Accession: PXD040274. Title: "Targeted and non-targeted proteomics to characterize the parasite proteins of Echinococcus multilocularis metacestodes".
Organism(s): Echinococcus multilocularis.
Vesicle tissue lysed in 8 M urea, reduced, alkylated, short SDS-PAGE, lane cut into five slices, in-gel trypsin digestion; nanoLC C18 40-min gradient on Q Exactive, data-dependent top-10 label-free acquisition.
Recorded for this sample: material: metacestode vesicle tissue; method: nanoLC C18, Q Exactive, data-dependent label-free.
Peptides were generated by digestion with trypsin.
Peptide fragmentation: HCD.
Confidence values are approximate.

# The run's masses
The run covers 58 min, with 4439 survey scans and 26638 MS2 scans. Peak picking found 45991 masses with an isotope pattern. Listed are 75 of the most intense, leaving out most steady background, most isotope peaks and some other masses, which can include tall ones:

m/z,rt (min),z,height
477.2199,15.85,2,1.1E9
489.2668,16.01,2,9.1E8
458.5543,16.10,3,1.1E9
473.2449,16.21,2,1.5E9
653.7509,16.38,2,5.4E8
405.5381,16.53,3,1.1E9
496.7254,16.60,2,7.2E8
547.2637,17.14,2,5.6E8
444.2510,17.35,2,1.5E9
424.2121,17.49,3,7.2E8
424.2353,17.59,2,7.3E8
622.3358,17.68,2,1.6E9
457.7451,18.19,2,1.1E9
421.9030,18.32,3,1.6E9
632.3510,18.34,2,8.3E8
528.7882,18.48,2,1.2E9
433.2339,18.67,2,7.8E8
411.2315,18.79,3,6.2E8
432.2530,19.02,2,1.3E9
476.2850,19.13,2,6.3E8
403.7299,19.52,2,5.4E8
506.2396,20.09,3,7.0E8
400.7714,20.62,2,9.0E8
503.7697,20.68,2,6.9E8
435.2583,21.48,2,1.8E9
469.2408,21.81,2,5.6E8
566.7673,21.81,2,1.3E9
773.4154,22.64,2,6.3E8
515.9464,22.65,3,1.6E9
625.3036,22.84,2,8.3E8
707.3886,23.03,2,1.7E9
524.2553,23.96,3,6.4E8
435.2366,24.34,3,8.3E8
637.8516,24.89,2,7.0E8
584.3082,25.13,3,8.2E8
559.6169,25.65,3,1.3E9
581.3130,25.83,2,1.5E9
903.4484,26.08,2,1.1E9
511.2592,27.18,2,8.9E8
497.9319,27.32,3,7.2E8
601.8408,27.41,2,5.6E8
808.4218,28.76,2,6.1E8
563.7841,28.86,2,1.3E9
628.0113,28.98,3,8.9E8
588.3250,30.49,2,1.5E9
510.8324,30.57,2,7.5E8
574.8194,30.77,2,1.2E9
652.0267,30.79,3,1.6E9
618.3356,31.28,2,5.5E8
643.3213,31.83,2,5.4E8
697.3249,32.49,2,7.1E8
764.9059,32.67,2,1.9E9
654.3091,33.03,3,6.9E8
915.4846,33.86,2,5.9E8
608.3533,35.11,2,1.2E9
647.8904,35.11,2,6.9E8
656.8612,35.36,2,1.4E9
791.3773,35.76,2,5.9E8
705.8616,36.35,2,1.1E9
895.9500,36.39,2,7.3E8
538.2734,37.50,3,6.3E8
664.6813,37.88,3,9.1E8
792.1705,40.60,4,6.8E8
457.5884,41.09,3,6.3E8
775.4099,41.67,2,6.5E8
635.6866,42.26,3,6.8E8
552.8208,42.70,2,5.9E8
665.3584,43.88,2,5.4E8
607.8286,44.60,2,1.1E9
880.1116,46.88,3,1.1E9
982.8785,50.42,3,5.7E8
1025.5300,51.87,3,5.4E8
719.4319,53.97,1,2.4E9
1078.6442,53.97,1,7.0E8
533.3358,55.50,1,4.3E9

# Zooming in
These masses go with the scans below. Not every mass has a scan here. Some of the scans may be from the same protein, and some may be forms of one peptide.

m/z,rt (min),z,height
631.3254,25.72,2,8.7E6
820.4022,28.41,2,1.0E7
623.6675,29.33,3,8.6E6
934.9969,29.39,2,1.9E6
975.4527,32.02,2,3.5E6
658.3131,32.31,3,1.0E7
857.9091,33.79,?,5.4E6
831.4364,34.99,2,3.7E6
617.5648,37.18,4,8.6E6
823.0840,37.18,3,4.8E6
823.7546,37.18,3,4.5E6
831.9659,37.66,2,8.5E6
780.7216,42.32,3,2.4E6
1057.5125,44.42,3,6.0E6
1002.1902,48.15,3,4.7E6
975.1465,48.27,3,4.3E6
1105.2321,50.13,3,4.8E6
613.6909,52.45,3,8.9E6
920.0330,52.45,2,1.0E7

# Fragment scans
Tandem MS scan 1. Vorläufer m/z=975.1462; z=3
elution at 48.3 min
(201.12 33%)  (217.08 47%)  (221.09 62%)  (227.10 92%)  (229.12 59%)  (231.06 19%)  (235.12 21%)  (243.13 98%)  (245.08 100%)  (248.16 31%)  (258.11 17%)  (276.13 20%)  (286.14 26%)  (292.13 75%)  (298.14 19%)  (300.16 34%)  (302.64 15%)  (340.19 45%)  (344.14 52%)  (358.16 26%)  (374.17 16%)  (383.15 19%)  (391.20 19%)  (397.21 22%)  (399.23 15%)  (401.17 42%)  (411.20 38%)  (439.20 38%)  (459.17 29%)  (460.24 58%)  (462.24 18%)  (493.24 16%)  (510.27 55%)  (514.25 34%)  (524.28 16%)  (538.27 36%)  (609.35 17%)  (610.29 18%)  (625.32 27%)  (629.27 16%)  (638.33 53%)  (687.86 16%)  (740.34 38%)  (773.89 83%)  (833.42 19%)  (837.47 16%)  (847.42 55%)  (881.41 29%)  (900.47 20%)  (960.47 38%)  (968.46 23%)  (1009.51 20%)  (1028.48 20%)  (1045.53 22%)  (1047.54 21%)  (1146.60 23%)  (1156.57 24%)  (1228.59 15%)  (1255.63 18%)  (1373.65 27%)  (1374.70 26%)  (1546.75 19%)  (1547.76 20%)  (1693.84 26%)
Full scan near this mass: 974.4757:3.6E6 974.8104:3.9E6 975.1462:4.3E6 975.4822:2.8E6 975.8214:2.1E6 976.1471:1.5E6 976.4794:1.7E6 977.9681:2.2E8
Identified fragments: 1228.59 = y11; 221.09 = b2 +YG; 292.13 = b3 +A; 439.20 = b4 +F; 538.27 = b5 +V; 900.47 = b8 +KPH; 1047.54 = b9 +F; 524.28 = b9^2+; 1146.60 = b10 +V; 638.33 = b11^2+ +E; 687.86 = b12^2+ +V; 773.89 = b14^2+ +GD; 1693.84 = b15 +F; 847.42 = b15^2+; 960.47 = b17^2+ +PE; 243.13 = y2-H2O; 358.16 = y3-H2O; 411.20 = a4; 276.13 = int. GAF; 286.14 = int. EVG; 300.16 = int. ELG; 340.19 = int. PEL; 344.14 = int. LDD; 374.17 = int. FPE; 397.21 = int. PELG; 399.23 = int. LGLD; 401.17 = int. EVGD; 459.17 = int. DDLD; 625.32 = int. PELGLD
Best candidate: YGAFVKPHFVEVGDFPELGLDDLDEI picked at isotope +2
How sure: high
Other contenders: none
From: Cytoskeleton associated protein CAP Gly (EmuJ_000526900, A0A068Y738)

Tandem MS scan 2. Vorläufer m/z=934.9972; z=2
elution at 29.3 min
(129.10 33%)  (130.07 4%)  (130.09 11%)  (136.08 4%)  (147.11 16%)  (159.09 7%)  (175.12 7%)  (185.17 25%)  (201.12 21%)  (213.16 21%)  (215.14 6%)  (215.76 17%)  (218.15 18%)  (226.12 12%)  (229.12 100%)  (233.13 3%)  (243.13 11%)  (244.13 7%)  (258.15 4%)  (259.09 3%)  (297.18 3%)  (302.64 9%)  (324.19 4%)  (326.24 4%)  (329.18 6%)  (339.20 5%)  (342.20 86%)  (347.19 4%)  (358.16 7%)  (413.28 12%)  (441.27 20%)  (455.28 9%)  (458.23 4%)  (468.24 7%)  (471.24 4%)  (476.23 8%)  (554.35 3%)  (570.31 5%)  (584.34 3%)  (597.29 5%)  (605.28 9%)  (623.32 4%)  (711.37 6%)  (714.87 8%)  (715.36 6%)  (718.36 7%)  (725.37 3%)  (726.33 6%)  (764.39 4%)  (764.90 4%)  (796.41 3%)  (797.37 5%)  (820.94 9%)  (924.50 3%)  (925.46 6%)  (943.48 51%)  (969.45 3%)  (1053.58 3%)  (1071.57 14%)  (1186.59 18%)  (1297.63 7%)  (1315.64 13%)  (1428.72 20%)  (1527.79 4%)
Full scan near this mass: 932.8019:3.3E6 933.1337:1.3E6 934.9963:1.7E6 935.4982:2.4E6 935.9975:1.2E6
Identified fragments: 147.11 = y1 +K; 218.15 = y2 +A; 347.19 = y3 +E; 476.23 = y4 +E; 605.28 = y5 +E; 718.36 = y6 +I; 943.48 = y8 +PQ; 1071.57 = y9 +K; 1186.59 = y10 +D; 1315.64 = y11 +E; 1428.72 = y12 +L; 714.87 = y12^2+; 1527.79 = y13 +V; 764.39 = y13^2+; 820.94 = y14^2+ +L; 229.12 = b2 +VE; 342.20 = b3 +L; 441.27 = b4 +V; 554.35 = b5 +L; 129.10 = y1-H2O; 130.09 = y1-NH3; 329.18 = y3-H2O; 458.23 = y4-H2O; 925.46 = y8-H2O; 1297.63 = y11-H2O; 324.19 = b3-H2O; 201.12 = a2; 413.28 = a4; 185.17 = int. LV-CO; 213.16 = int. LV; 215.14 = int. EL-CO; 226.12 = int. PQ; 243.13 = int. EL; 244.13 = int. DK; 259.09 = int. EE; 326.24 = int. LVL; 339.20 = int. PQI; 358.16 = int. LED; 455.28 = int. ELVL; 468.24 = int. PQIE; 597.29 = int. PQIEE; 726.33 = int. PQIEEE; 764.90 = y13^2+ M+1
Best candidate: VELVLEDKPQIEEEAK
How sure: high
Other contenders: none
From: mRNA binding protein (EmuJ_000091800, A0A087VY13)

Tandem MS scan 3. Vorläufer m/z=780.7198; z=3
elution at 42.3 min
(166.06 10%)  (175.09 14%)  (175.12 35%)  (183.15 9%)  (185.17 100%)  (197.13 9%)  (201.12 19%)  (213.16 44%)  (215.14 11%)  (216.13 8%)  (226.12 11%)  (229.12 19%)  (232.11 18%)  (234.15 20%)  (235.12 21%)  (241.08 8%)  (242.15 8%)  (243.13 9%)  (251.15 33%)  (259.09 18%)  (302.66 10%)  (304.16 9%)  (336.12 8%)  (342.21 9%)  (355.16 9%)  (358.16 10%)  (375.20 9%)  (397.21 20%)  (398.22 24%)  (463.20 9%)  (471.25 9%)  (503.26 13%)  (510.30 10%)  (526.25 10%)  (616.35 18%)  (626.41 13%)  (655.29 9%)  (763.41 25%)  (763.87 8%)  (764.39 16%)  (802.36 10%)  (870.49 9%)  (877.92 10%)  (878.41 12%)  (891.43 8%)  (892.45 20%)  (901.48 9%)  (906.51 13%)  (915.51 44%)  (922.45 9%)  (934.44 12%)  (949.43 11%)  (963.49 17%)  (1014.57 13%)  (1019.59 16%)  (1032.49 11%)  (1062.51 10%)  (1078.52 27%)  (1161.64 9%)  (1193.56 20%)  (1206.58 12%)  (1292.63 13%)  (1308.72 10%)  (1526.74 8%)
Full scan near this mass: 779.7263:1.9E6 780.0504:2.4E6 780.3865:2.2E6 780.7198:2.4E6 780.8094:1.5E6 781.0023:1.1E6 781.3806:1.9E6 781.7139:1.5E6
Identified fragments: none made
Best candidate: no reliable match
A peptide near this m/z would explain some peaks: LHFFVPGFAPLASR, 2+, precursor 779.93. Ions: 175.12 = y1; 251.15 = b2; 398.22 = b3; 915.51 = y9; 1014.57 = y10; 1161.64 = y11; 1308.72 = y12

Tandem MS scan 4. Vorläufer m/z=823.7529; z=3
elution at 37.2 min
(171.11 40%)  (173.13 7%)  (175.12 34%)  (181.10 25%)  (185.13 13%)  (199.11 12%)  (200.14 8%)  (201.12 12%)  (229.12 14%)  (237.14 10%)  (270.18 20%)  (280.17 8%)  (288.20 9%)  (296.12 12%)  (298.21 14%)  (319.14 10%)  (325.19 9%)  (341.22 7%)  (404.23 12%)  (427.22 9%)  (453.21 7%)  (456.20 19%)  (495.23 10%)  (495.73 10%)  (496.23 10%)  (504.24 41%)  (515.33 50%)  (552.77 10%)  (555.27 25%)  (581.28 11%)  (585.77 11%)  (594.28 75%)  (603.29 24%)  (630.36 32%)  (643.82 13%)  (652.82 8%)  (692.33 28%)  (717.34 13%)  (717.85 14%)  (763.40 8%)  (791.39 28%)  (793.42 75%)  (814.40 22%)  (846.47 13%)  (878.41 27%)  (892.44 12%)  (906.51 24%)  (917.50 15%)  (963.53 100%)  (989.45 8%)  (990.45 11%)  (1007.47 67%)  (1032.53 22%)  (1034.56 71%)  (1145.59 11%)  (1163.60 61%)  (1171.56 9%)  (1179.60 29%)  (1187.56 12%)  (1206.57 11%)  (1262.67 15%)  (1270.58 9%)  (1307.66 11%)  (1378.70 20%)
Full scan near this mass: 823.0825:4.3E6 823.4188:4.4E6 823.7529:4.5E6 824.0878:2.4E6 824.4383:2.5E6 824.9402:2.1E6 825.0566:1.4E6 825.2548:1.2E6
Identified fragments: 175.12 = y1 +R; 288.20 = y2 +L; 515.33 = y4 +NI; 630.36 = y5 +D; 793.42 = y6 +Y; 906.51 = y7 +L; 963.53 = y8 +G; 1034.56 = y9 +A; 1163.60 = y10 +E; 1262.67 = y11 +V; 319.14 = b3 +NGF; 456.20 = b4 +H; 555.27 = b5 +V; 692.33 = b6 +H; 791.39 = b7 +V; 892.44 = b8 +T; 1007.47 = b9 +D; 504.24 = b9^2+; 552.77 = b10^2+ +P; 603.29 = b11^2+ +T; 652.82 = b12^2+ +V; 717.34 = b13^2+ +E; 1145.59 = y10-H2O; 990.45 = b9-NH3; 495.23 = b9-H2O^2+; 1187.56 = b11-H2O; 594.28 = b11-H2O^2+; 643.82 = b12-H2O^2+; 763.40 = a7; 171.11 = int. GL; 173.13 = int. VT-CO; 181.10 = int. PT-H2O; 199.11 = int. PT; 201.12 = int. VT; 229.12 = int. VE; 237.14 = int. HV; 341.22 = int. NIL; 427.22 = int. PTVE; 453.21 = int. HVTD; 495.73 = b9-H2O^2+ M+1; 717.85 = b13^2+ M+1
Best candidate: NGFHVHVTDPTVEAGLYDNILR picked at isotope +2
How sure: high
Other contenders: none
From: Cytoskeleton associated protein CAP Gly (EmuJ_000526900, A0A068Y738)

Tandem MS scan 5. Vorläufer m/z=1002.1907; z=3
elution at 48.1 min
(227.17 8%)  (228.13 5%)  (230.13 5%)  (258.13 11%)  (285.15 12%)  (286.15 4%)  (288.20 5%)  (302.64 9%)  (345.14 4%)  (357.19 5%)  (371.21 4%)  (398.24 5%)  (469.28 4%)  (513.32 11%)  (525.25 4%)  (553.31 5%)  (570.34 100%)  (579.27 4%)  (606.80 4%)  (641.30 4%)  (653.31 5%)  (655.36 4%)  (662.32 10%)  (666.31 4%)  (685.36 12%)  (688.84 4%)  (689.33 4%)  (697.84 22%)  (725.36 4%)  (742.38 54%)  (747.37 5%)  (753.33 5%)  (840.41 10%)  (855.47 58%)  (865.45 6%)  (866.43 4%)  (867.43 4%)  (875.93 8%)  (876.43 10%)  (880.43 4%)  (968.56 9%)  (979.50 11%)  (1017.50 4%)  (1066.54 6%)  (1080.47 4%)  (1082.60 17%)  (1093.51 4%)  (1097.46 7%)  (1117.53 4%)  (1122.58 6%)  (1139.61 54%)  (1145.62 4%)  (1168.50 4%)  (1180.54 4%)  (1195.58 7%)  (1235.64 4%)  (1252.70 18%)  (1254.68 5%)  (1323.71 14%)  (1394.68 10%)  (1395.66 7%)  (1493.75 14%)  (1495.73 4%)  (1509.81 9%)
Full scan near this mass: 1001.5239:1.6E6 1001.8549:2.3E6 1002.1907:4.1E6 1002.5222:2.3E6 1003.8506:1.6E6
Identified fragments: 288.20 = y2 +LR; 513.32 = y4 +PQ; 570.34 = y5 +G; 685.36 = y6 +D; 742.38 = y7 +G; 855.47 = y8 +I; 968.56 = y9 +I; 1082.60 = y10 +N; 1139.61 = y11 +G; 1252.70 = y12 +L; 1509.81 = y14 +WA; 227.17 = b2 +LL; 880.43 = b8; 979.50 = b9 +V; 1066.54 = b10 +S; 1195.58 = b11 +E; 662.32 = b12^2+ +Q; 1394.68 = b13 +A; 697.84 = b13^2+; 1493.75 = b14 +V; 747.37 = b14^2+; 840.41 = b15^2+ +W; 875.93 = b16^2+ +A; 553.31 = y5-NH3; 725.36 = y7-NH3; 1122.58 = y11-NH3; 653.31 = b12-H2O^2+; 688.84 = b13-H2O^2+; 689.33 = b13-NH3^2+; 228.13 = int. NI; 230.13 = int. WA-CO; 258.13 = int. WA; 285.15 = int. LGN; 286.15 = int. VW; 345.14 = int. SEQ; 357.19 = int. AVW; 371.21 = int. WAL; 398.24 = int. LGNI; 579.27 = int. PHMNV; 876.43 = b16^2+ M+1
Best candidate: LLSSPHMNVSEQAVWALGNIIGDGPQLR picked at isotope +2
How sure: high
Other contenders: none
From: Importin subunit alpha (EmuJ_000479600, A0A068Y360)

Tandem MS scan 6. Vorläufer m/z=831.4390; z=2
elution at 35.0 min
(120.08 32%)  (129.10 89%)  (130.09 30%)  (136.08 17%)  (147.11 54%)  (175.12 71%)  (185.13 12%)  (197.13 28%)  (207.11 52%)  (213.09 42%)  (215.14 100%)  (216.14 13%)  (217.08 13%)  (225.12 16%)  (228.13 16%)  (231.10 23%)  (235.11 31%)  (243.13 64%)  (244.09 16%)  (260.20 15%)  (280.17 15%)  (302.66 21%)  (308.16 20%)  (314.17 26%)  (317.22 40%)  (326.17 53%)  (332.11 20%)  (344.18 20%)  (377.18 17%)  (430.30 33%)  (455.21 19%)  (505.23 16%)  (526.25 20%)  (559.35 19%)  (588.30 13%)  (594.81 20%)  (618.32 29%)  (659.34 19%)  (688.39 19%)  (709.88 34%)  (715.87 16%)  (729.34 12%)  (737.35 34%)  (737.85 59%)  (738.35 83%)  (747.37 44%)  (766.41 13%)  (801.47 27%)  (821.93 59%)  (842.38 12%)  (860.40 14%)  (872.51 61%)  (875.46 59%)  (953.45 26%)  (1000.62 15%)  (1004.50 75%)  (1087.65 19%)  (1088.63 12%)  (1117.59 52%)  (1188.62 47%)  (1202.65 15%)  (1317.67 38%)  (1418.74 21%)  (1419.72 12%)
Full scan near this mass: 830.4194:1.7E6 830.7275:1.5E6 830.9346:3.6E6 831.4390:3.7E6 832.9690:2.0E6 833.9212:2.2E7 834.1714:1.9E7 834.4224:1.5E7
Identified fragments: 147.11 = y1 +K; 260.20 = y2 +L; 317.22 = y3 +G; 430.30 = y4 +L; 559.35 = y5 +E; 688.39 = y6 +E; 801.47 = y7 +L; 872.51 = y8 +A; 1000.62 = y9 +K; 1087.65 = y10 +S; 1202.65 = y11 +D; 1317.67 = y12 +D; 659.34 = y12^2+; 1418.74 = y13 +T; 709.88 = y13^2+; 766.41 = y14^2+ +L; 243.13 = b2 +EL; 344.18 = b3 +T; 860.40 = b8; 129.10 = y1-H2O; 130.09 = y1-NH3; 225.12 = b2-H2O; 326.17 = b3-H2O; 842.38 = b8-H2O; 215.14 = a2; 821.93 = precursor-H2O^2+; 314.17 = int. ALE; 332.11 = int. TDD
Best candidate: ELTDDSKALEELGLK picked at isotope +1
How sure: high
Other contenders: none
From: Cytoskeleton associated protein CAP Gly (EmuJ_000526900, A0A068Y738)

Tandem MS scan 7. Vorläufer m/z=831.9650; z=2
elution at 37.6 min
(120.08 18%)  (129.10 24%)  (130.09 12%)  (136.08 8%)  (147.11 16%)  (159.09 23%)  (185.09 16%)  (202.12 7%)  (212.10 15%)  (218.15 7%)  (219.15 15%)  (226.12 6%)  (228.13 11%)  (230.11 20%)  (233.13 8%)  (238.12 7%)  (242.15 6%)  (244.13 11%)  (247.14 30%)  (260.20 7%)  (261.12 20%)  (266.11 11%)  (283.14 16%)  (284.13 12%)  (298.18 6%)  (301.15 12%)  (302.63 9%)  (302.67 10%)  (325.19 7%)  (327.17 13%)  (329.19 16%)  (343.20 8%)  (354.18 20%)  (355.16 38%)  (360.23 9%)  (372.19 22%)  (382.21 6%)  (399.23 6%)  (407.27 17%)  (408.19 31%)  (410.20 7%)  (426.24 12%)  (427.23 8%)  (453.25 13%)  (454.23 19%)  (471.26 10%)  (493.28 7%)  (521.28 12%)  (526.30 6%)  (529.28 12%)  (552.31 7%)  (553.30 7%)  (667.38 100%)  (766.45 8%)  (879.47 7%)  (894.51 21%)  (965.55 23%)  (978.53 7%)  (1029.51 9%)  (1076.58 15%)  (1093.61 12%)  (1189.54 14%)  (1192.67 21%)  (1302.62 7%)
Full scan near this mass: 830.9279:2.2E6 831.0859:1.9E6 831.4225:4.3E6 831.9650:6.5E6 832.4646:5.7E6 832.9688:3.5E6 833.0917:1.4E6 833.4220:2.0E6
Identified fragments: 147.11 = y1 +K; 260.20 = y2 +L; 407.27 = y3 +F; 667.38 = y5 +PY; 766.45 = y6 +V; 894.51 = y8 +GA; 965.55 = y9 +A; 1192.67 = y11 +VQ; 230.11 = b2 +QT; 301.15 = b3 +A; 372.19 = b4 +A; 471.26 = b5 +V; 1093.61 = b12; 129.10 = y1-H2O; 130.09 = y1-NH3; 212.10 = b2-H2O; 283.14 = b3-H2O; 284.13 = b3-NH3; 354.18 = b4-H2O; 355.16 = b4-NH3; 453.25 = b5-H2O; 454.23 = b5-NH3; 552.31 = b6-H2O; 553.30 = b6-NH3; 879.47 = b10-H2O; 978.53 = b11-H2O; 1076.58 = b12-NH3; 202.12 = a2; 226.12 = int. TAA-H2O; 228.13 = int. VQ; 233.13 = int. PY-CO; 242.15 = int. AAV; 244.13 = int. TAA; 261.12 = int. PY; 325.19 = int. GAVP; 343.20 = int. TAAV; 408.19 = int. PYF; 521.28 = int. PYFL; 120.08 = immonium F; 136.08 = immonium Y
Best candidate: QTAAVVQAGAVPYFLK
How sure: high
Other contenders: none
From: Importin subunit alpha (EmuJ_000479600, A0A068Y360)

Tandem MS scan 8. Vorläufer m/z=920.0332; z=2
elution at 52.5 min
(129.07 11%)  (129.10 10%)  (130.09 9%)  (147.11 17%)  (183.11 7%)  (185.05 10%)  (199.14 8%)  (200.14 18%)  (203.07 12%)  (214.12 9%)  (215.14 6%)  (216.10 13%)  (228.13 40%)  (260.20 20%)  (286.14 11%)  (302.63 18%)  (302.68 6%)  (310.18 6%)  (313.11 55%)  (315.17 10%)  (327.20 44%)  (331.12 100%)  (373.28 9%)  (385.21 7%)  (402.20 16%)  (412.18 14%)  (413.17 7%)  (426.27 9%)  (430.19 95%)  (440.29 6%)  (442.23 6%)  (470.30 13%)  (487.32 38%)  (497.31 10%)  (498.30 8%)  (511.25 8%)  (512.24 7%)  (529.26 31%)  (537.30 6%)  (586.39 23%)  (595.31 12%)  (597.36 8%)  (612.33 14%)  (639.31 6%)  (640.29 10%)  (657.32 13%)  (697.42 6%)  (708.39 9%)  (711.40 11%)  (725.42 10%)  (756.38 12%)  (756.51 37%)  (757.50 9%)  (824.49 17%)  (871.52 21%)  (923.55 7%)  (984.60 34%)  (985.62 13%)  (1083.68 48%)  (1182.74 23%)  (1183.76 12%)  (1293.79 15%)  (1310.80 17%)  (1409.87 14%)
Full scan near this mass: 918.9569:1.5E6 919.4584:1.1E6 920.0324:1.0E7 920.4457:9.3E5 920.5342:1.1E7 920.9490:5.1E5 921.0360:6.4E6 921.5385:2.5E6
Identified fragments: 147.11 = y1 +K; 260.20 = y2 +I; 373.28 = y3 +I; 487.32 = y4 +N; 586.39 = y5 +V; 871.52 = y8 +DGI; 984.60 = y9 +L; 1083.68 = y10 +V; 1182.74 = y11 +V; 1310.80 = y12 +Q; 1409.87 = y13 +V; 203.07 = b2 +DS; 331.12 = b3 +Q; 430.19 = b4 +V; 529.26 = b5 +V; 657.32 = b6 +Q; 129.10 = y1-H2O; 130.09 = y1-NH3; 470.30 = y4-NH3; 185.05 = b2-H2O; 313.11 = b3-H2O; 412.18 = b4-H2O; 511.25 = b5-H2O; 512.24 = b5-NH3; 639.31 = b6-H2O; 640.29 = b6-NH3; 402.20 = a4; 199.14 = int. VV; 200.14 = int. QV-CO; 214.12 = int. VN; 216.10 = int. SQ; 228.13 = int. QV; 286.14 = int. LDG; 315.17 = int. SQV; 327.20 = int. QVV; 426.27 = int. VVQV; 440.29 = int. QVVL
Best candidate: DSQVVQVVLDGIVNIIK
How sure: high
Other contenders: none
From: Importin subunit alpha (EmuJ_000479600, A0A068Y360)

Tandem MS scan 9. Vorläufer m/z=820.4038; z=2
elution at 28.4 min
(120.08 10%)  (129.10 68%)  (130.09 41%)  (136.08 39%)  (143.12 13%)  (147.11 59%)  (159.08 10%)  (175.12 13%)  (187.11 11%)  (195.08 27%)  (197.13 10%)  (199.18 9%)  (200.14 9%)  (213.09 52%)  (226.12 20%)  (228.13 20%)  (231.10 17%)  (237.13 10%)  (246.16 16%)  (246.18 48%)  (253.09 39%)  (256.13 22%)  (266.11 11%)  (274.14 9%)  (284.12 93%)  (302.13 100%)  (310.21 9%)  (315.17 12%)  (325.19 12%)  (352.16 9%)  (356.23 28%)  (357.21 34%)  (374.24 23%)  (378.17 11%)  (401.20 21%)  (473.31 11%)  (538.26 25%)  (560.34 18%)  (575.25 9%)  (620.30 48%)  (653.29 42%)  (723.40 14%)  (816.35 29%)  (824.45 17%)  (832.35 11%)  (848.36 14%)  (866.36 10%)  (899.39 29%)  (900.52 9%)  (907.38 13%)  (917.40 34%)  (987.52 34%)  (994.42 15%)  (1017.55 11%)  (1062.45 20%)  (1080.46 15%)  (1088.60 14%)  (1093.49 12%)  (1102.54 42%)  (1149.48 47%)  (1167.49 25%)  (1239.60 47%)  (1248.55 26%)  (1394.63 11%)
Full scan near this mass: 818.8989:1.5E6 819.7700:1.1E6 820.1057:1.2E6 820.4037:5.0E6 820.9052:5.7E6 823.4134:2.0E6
Identified fragments: 147.11 = y1 +K; 246.18 = y2 +V; 374.24 = y3 +Q; 473.31 = y4 +V; 560.34 = y5 +S; 723.40 = y6 +Y; 824.45 = y7 +T; 987.52 = y8 +Y; 1102.54 = y9 +D; 1239.60 = y10 +H; 620.30 = y10^2+; 231.10 = b2 +(ac)-TS; 302.13 = b3 +A; 401.20 = b4 +V; 538.26 = b5 +H; 653.29 = b6 +D; 816.35 = b7 +Y; 917.40 = b8 +T; 1080.46 = b9 +Y; 1167.49 = b10 +S; 1394.63 = b12 +VQ; 129.10 = y1-H2O; 130.09 = y1-NH3; 356.23 = y3-H2O; 357.21 = y3-NH3; 213.09 = b2-H2O; 284.12 = b3-H2O; 899.39 = b8-H2O; 1062.45 = b9-H2O; 1149.48 = b10-H2O; 575.25 = b10-H2O^2+; 1248.55 = b11-H2O; 274.14 = a3; 159.08 = int. SA; 187.11 = int. SV; 200.14 = int. VQ-CO; 228.13 = int. VQ; 237.13 = int. VH; 253.09 = int. HD; 315.17 = int. SVQ; 136.08 = immonium Y
Best candidate: (ac)-TSAVHDYTYSVQVK
How sure: high
Other contenders: none
From: mRNA binding protein (EmuJ_000091800, A0A087VY13)

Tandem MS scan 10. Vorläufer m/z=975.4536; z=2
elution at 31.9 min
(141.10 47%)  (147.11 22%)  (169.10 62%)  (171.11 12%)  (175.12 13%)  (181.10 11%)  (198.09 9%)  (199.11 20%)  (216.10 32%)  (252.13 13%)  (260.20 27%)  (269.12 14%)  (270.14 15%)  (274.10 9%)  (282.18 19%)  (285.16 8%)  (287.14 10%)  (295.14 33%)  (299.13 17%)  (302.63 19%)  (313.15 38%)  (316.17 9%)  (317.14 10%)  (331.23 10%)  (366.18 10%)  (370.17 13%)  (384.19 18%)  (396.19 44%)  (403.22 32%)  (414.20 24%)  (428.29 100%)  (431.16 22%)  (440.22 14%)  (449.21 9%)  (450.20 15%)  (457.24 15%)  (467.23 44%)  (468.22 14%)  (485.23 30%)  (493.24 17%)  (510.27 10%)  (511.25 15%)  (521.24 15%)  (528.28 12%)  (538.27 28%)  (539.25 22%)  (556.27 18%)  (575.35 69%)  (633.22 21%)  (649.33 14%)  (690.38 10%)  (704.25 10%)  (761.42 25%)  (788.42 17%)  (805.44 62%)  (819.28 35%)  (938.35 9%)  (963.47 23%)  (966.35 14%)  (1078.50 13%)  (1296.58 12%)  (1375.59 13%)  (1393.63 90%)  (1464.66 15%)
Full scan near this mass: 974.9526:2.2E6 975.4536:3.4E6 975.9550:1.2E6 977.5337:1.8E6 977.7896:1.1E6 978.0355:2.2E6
Identified fragments: 147.11 = y1 +K; 260.20 = y2 +L; 331.23 = y3 +A; 428.29 = y4 +P; 575.35 = y5 +F; 690.38 = y6 +D; 761.42 = y7 +A; 963.47 = y9 +SD; 1078.50 = y10 +D; 1296.58 = y12 +SM; 1393.63 = y13 +P; 1464.66 = y14 +A; 169.10 = b2 +AP; 270.14 = b3 +T; 384.19 = b4 +N; 485.23 = b5 +T; 556.27 = b6 +A; 252.13 = b3-H2O; 366.18 = b4-H2O; 467.23 = b5-H2O; 468.22 = b5-NH3; 538.27 = b6-H2O; 539.25 = b6-NH3; 141.10 = a2; 457.24 = a5; 528.28 = a6; 171.11 = int. PT-CO; 181.10 = int. PT-H2O; 198.09 = int. TN-H2O; 199.11 = int. PT; 216.10 = int. TN; 269.12 = int. NTA-H2O; 274.10 = int. SDA; 282.18 = int. PAL; 287.14 = int. NTA; 295.14 = int. PTN-H2O; 299.13 = int. TNT-H2O; 313.15 = int. PTN; 316.17 = int. FPA; 317.14 = int. TNT; 414.20 = int. PTNT; 431.16 = int. PSMD; 633.22 = int. PSMDSD
Best candidate: APTNTAPSMDSDADFPALK picked at isotope +1
How sure: high
Other contenders: none
From: mRNA binding protein (EmuJ_000091800, A0A087VY13)

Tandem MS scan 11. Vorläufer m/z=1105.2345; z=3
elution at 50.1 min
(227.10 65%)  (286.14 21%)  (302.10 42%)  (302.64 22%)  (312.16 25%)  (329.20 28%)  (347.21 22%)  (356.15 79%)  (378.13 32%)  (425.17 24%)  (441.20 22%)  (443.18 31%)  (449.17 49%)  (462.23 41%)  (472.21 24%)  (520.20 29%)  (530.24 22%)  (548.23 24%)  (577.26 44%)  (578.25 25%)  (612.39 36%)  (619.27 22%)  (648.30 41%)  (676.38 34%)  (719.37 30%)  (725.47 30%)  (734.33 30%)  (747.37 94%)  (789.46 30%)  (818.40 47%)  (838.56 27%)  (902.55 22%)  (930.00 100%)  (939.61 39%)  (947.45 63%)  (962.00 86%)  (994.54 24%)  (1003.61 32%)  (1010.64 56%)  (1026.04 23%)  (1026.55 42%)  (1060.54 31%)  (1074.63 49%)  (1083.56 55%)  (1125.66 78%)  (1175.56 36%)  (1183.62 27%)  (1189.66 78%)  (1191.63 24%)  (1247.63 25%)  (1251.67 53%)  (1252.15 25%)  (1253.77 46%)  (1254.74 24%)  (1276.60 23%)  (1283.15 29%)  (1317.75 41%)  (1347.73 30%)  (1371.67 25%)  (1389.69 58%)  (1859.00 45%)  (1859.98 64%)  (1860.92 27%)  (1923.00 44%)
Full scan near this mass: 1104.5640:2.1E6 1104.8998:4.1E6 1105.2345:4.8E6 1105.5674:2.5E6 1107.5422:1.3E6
Identified fragments: none made
Best candidate: none found

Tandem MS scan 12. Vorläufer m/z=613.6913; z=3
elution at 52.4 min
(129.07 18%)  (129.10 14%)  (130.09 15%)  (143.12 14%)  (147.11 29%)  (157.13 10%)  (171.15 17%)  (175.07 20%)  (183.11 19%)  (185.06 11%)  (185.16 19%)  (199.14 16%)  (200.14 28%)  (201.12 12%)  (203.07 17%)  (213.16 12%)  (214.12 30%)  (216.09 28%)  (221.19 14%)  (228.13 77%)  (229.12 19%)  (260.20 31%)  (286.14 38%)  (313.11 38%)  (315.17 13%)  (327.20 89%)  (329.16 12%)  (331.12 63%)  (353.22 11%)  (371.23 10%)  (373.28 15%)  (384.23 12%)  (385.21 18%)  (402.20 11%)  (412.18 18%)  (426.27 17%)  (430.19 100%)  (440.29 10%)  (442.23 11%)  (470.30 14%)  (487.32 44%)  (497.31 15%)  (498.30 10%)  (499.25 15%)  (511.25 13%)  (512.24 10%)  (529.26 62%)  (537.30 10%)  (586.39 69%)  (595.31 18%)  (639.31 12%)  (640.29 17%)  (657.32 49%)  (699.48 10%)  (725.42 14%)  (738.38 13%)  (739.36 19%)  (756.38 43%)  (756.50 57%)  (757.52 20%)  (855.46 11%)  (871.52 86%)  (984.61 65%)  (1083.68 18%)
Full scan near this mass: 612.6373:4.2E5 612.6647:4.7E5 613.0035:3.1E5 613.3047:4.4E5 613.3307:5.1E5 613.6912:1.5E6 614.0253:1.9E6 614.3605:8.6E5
The same neutral mass as scan 8, in a different charge state and at about the same time. Recurring here: scan 8's y1, y2, y3, y4, y5, y8, y9 and y10.
Identified fragments: 147.11 = y1 +K; 260.20 = y2 +I; 373.28 = y3 +I; 487.32 = y4 +N; 586.39 = y5 +V; 699.48 = y6 +I; 756.50 = y7 +G; 871.52 = y8 +D; 984.61 = y9 +L; 1083.68 = y10 +V; 203.07 = b2 +DS; 331.12 = b3 +Q; 430.19 = b4 +V; 529.26 = b5 +V; 657.32 = b6 +Q; 756.38 = b7 +V; 855.46 = b8 +V; 129.10 = y1-H2O; 130.09 = y1-NH3; 470.30 = y4-NH3; 185.06 = b2-H2O; 313.11 = b3-H2O; 412.18 = b4-H2O; 511.25 = b5-H2O; 512.24 = b5-NH3; 639.31 = b6-H2O; 640.29 = b6-NH3; 738.38 = b7-H2O; 739.36 = b7-NH3; 175.07 = a2; 402.20 = a4; 171.15 = int. VV-CO; 185.16 = int. VL-CO; 199.14 = int. VV; 200.14 = int. QV-CO; 201.12 = int. LD-CO; 213.16 = int. VL; 214.12 = int. VN; 228.13 = int. QV; 229.12 = int. LD; 286.14 = int. LDG; 315.17 = int. SQV; 327.20 = int. QVV; 426.27 = int. VVQV; 440.29 = int. QVVL
Best candidate: DSQVVQVVLDGIVNIIK
How sure: high
Other contenders: none
From: Importin subunit alpha (EmuJ_000479600, A0A068Y360)

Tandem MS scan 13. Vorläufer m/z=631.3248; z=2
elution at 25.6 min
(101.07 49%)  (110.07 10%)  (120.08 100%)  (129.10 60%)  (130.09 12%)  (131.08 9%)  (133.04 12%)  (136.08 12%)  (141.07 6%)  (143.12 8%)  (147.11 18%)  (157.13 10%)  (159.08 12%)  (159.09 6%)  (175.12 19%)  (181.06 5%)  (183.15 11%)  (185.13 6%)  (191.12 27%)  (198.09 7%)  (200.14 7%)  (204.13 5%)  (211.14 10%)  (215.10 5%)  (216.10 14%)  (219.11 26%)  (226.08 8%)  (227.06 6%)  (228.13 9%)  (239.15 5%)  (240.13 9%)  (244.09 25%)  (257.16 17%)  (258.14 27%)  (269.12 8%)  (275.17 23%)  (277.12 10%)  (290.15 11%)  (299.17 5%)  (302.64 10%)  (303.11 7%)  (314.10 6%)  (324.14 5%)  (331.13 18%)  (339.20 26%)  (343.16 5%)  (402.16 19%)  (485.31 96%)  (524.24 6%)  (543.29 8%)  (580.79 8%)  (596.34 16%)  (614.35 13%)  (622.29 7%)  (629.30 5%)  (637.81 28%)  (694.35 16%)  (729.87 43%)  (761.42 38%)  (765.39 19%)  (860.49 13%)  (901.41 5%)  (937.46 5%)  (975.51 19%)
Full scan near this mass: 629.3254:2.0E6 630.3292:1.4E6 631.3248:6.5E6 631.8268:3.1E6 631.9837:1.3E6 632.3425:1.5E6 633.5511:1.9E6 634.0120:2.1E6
Identified fragments: 147.11 = y1 +K; 275.17 = y2 +Q; 485.31 = y4 +PI; 614.35 = y5 +E; 761.42 = y6 +F; 860.49 = y7 +V; 975.51 = y8 +D; 159.08 = b2 +AS; 402.16 = b4 +QD; 129.10 = y1-H2O; 130.09 = y1-NH3; 257.16 = y2-H2O; 258.14 = y2-NH3; 596.34 = y5-H2O; 543.29 = y9-H2O^2+; 141.07 = b2-H2O; 269.12 = b3-H2O; 131.08 = a2; 183.15 = int. PI-CO; 198.09 = int. SQ-H2O; 211.14 = int. PI; 215.10 = int. DV; 216.10 = int. SQ; 244.09 = int. QD; 277.12 = int. FE; 331.13 = int. SQD; 339.20 = int. PIQ; 343.16 = int. QDV; 101.07 = immonium Q; 120.08 = immonium F
Best candidate: ASQDVFEPIQK
How sure: high
Other contenders: none
From: mRNA binding protein (EmuJ_000091800, A0A087VY13)

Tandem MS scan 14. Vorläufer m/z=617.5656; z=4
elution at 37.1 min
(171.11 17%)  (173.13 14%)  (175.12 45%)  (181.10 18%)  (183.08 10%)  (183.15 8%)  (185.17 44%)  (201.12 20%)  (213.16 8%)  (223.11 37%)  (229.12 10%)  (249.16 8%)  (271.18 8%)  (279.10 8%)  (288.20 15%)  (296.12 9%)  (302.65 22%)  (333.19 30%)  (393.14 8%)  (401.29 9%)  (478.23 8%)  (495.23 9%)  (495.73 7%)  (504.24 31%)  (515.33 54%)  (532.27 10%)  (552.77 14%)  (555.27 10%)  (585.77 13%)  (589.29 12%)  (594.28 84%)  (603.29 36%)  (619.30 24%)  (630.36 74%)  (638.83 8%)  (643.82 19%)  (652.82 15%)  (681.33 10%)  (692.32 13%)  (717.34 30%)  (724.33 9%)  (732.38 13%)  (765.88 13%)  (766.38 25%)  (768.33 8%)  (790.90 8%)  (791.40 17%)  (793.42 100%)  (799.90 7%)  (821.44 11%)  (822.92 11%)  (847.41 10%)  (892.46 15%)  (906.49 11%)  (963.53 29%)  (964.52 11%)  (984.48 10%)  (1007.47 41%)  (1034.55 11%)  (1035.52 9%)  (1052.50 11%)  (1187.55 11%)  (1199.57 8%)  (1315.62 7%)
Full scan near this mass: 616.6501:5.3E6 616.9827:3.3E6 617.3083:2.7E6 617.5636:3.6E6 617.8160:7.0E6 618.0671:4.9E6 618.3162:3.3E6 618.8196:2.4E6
Identified fragments: 175.12 = y1 +R; 288.20 = y2 +L; 401.29 = y3 +I; 515.33 = y4 +N; 630.36 = y5 +D; 793.42 = y6 +Y; 963.53 = y8 +GL; 555.27 = b5; 692.32 = b6 +H; 791.40 = b7 +V; 1007.47 = b9 +TD; 504.24 = b9^2+; 552.77 = b10^2+ +P; 603.29 = b11^2+ +T; 652.82 = b12^2+ +V; 717.34 = b13^2+ +E; 271.18 = y2-NH3; 495.23 = b9-H2O^2+; 495.73 = b9-NH3^2+; 1187.55 = b11-H2O; 594.28 = b11-H2O^2+; 643.82 = b12-H2O^2+; 171.11 = int. GL; 173.13 = int. VT-CO; 201.12 = int. VT; 229.12 = int. VE; 279.10 = int. YD; 393.14 = int. YDN
Best candidate: NGFHVHVTDPTVEAGLYDNILR
How sure: high
Other contenders: none
From: Cytoskeleton associated protein CAP Gly (EmuJ_000526900, A0A068Y738)

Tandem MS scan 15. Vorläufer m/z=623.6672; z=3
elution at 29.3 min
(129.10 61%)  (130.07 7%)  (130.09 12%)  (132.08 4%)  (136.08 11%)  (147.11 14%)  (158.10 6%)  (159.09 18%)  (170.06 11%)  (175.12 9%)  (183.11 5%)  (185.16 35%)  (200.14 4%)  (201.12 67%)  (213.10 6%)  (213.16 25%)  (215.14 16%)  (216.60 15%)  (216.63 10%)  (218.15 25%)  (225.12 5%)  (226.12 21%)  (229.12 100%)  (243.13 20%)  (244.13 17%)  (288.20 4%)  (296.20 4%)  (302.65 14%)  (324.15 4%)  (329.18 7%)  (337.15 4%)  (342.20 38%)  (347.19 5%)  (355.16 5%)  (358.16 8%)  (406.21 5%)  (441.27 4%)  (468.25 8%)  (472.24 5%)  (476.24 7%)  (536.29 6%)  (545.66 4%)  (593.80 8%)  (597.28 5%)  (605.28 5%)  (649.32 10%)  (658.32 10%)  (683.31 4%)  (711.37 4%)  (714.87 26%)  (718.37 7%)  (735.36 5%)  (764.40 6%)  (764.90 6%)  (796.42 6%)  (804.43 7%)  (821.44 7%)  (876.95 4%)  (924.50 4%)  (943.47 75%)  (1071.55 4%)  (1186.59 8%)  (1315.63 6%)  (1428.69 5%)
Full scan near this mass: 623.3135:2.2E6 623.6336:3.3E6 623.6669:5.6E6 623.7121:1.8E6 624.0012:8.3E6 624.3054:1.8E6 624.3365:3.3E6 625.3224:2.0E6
Same neutral mass as scan 2, in a different charge state and at about the same time. The peaks in common include that scan's y4, y5, y6, y8, y10, y11, y12^2+ and y13^2+.
Identified fragments: 147.11 = y1 +K; 218.15 = y2 +A; 347.19 = y3 +E; 476.24 = y4 +E; 605.28 = y5 +E; 718.37 = y6 +I; 943.47 = y8 +PQ; 472.24 = y8^2+; 536.29 = y9^2+ +K; 1186.59 = y10 +D; 593.80 = y10^2+; 1315.63 = y11 +E; 658.32 = y11^2+; 714.87 = y12^2+ +L; 764.40 = y13^2+ +V; 229.12 = b2 +VE; 342.20 = b3 +L; 441.27 = b4 +V; 129.10 = y1-H2O; 130.09 = y1-NH3; 200.14 = y2-H2O; 329.18 = y3-H2O; 649.32 = y11-H2O^2+; 876.95 = y15-NH3^2+; 201.12 = a2; 185.16 = int. LV-CO; 213.16 = int. LV; 215.14 = int. EL-CO; 225.12 = int. EL-H2O; 226.12 = int. PQ; 243.13 = int. EL; 244.13 = int. DK; 358.16 = int. LED; 468.25 = int. PQIE; 597.28 = int. PQIEE; 764.90 = y13^2+ M+1
Best candidate: VELVLEDKPQIEEEAK
How sure: high
Other contenders: none
From: mRNA binding protein (EmuJ_000091800, A0A087VY13)

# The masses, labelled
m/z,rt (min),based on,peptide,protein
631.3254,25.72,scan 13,ASQDVFEPIQK,mRNA binding protein (A0A087VY13)
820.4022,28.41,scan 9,(ac)-TSAVHDYTYSVQVK,mRNA binding protein (A0A087VY13)
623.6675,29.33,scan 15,VELVLEDKPQIEEEAK,mRNA binding protein (A0A087VY13)
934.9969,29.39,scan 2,VELVLEDKPQIEEEAK,mRNA binding protein (A0A087VY13)
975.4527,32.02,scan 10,APTNTAPSMDSDADFPALK picked at isotope +1,mRNA binding protein (A0A087VY13)
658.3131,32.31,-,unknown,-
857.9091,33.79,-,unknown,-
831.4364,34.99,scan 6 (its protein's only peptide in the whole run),ELTDDSKALEELGLK picked at isotope +1,Cytoskeleton associated protein CAP Gly (A0A068Y738) (rests on one peptide)
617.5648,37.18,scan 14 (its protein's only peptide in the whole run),NGFHVHVTDPTVEAGLYDNILR,Cytoskeleton associated protein CAP Gly (A0A068Y738) (rests on one peptide)
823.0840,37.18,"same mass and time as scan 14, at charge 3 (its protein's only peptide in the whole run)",NGFHVHVTDPTVEAGLYDNILR,Cytoskeleton associated protein CAP Gly (A0A068Y738) (rests on one peptide)
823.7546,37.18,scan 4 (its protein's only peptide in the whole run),NGFHVHVTDPTVEAGLYDNILR picked at isotope +2,Cytoskeleton associated protein CAP Gly (A0A068Y738) (rests on one peptide)
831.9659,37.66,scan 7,QTAAVVQAGAVPYFLK,Importin subunit alpha (A0A068Y360)
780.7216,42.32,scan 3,unknown,-
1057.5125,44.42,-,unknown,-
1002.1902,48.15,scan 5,LLSSPHMNVSEQAVWALGNIIGDGPQLR picked at isotope +2,Importin subunit alpha (A0A068Y360)
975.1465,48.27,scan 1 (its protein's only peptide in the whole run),YGAFVKPHFVEVGDFPELGLDDLDEI picked at isotope +2,Cytoskeleton associated protein CAP Gly (A0A068Y738) (rests on one peptide)
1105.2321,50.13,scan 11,unknown,-
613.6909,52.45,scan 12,DSQVVQVVLDGIVNIIK,Importin subunit alpha (A0A068Y360)
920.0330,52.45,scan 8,DSQVVQVVLDGIVNIIK,Importin subunit alpha (A0A068Y360)

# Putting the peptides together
- Scans 1, 4, 6 and 14: 3 peptides of Cytoskeleton associated protein CAP Gly (EmuJ_000526900, A0A068Y738). These scans cover residues 62-98 and 221-246 of its 246 residues.
- Scans 2, 9, 10, 13 and 15: 4 peptides of mRNA binding protein (EmuJ_000091800, A0A087VY13). These scans cover residues 2-15, 56-66, 242-257 and 443-461 of its 461 residues.
- Scans 5, 7, 8 and 12: 3 peptides of Importin subunit alpha (EmuJ_000479600, A0A068Y360). These scans cover residues 145-188 and 421-437 of its 530 residues.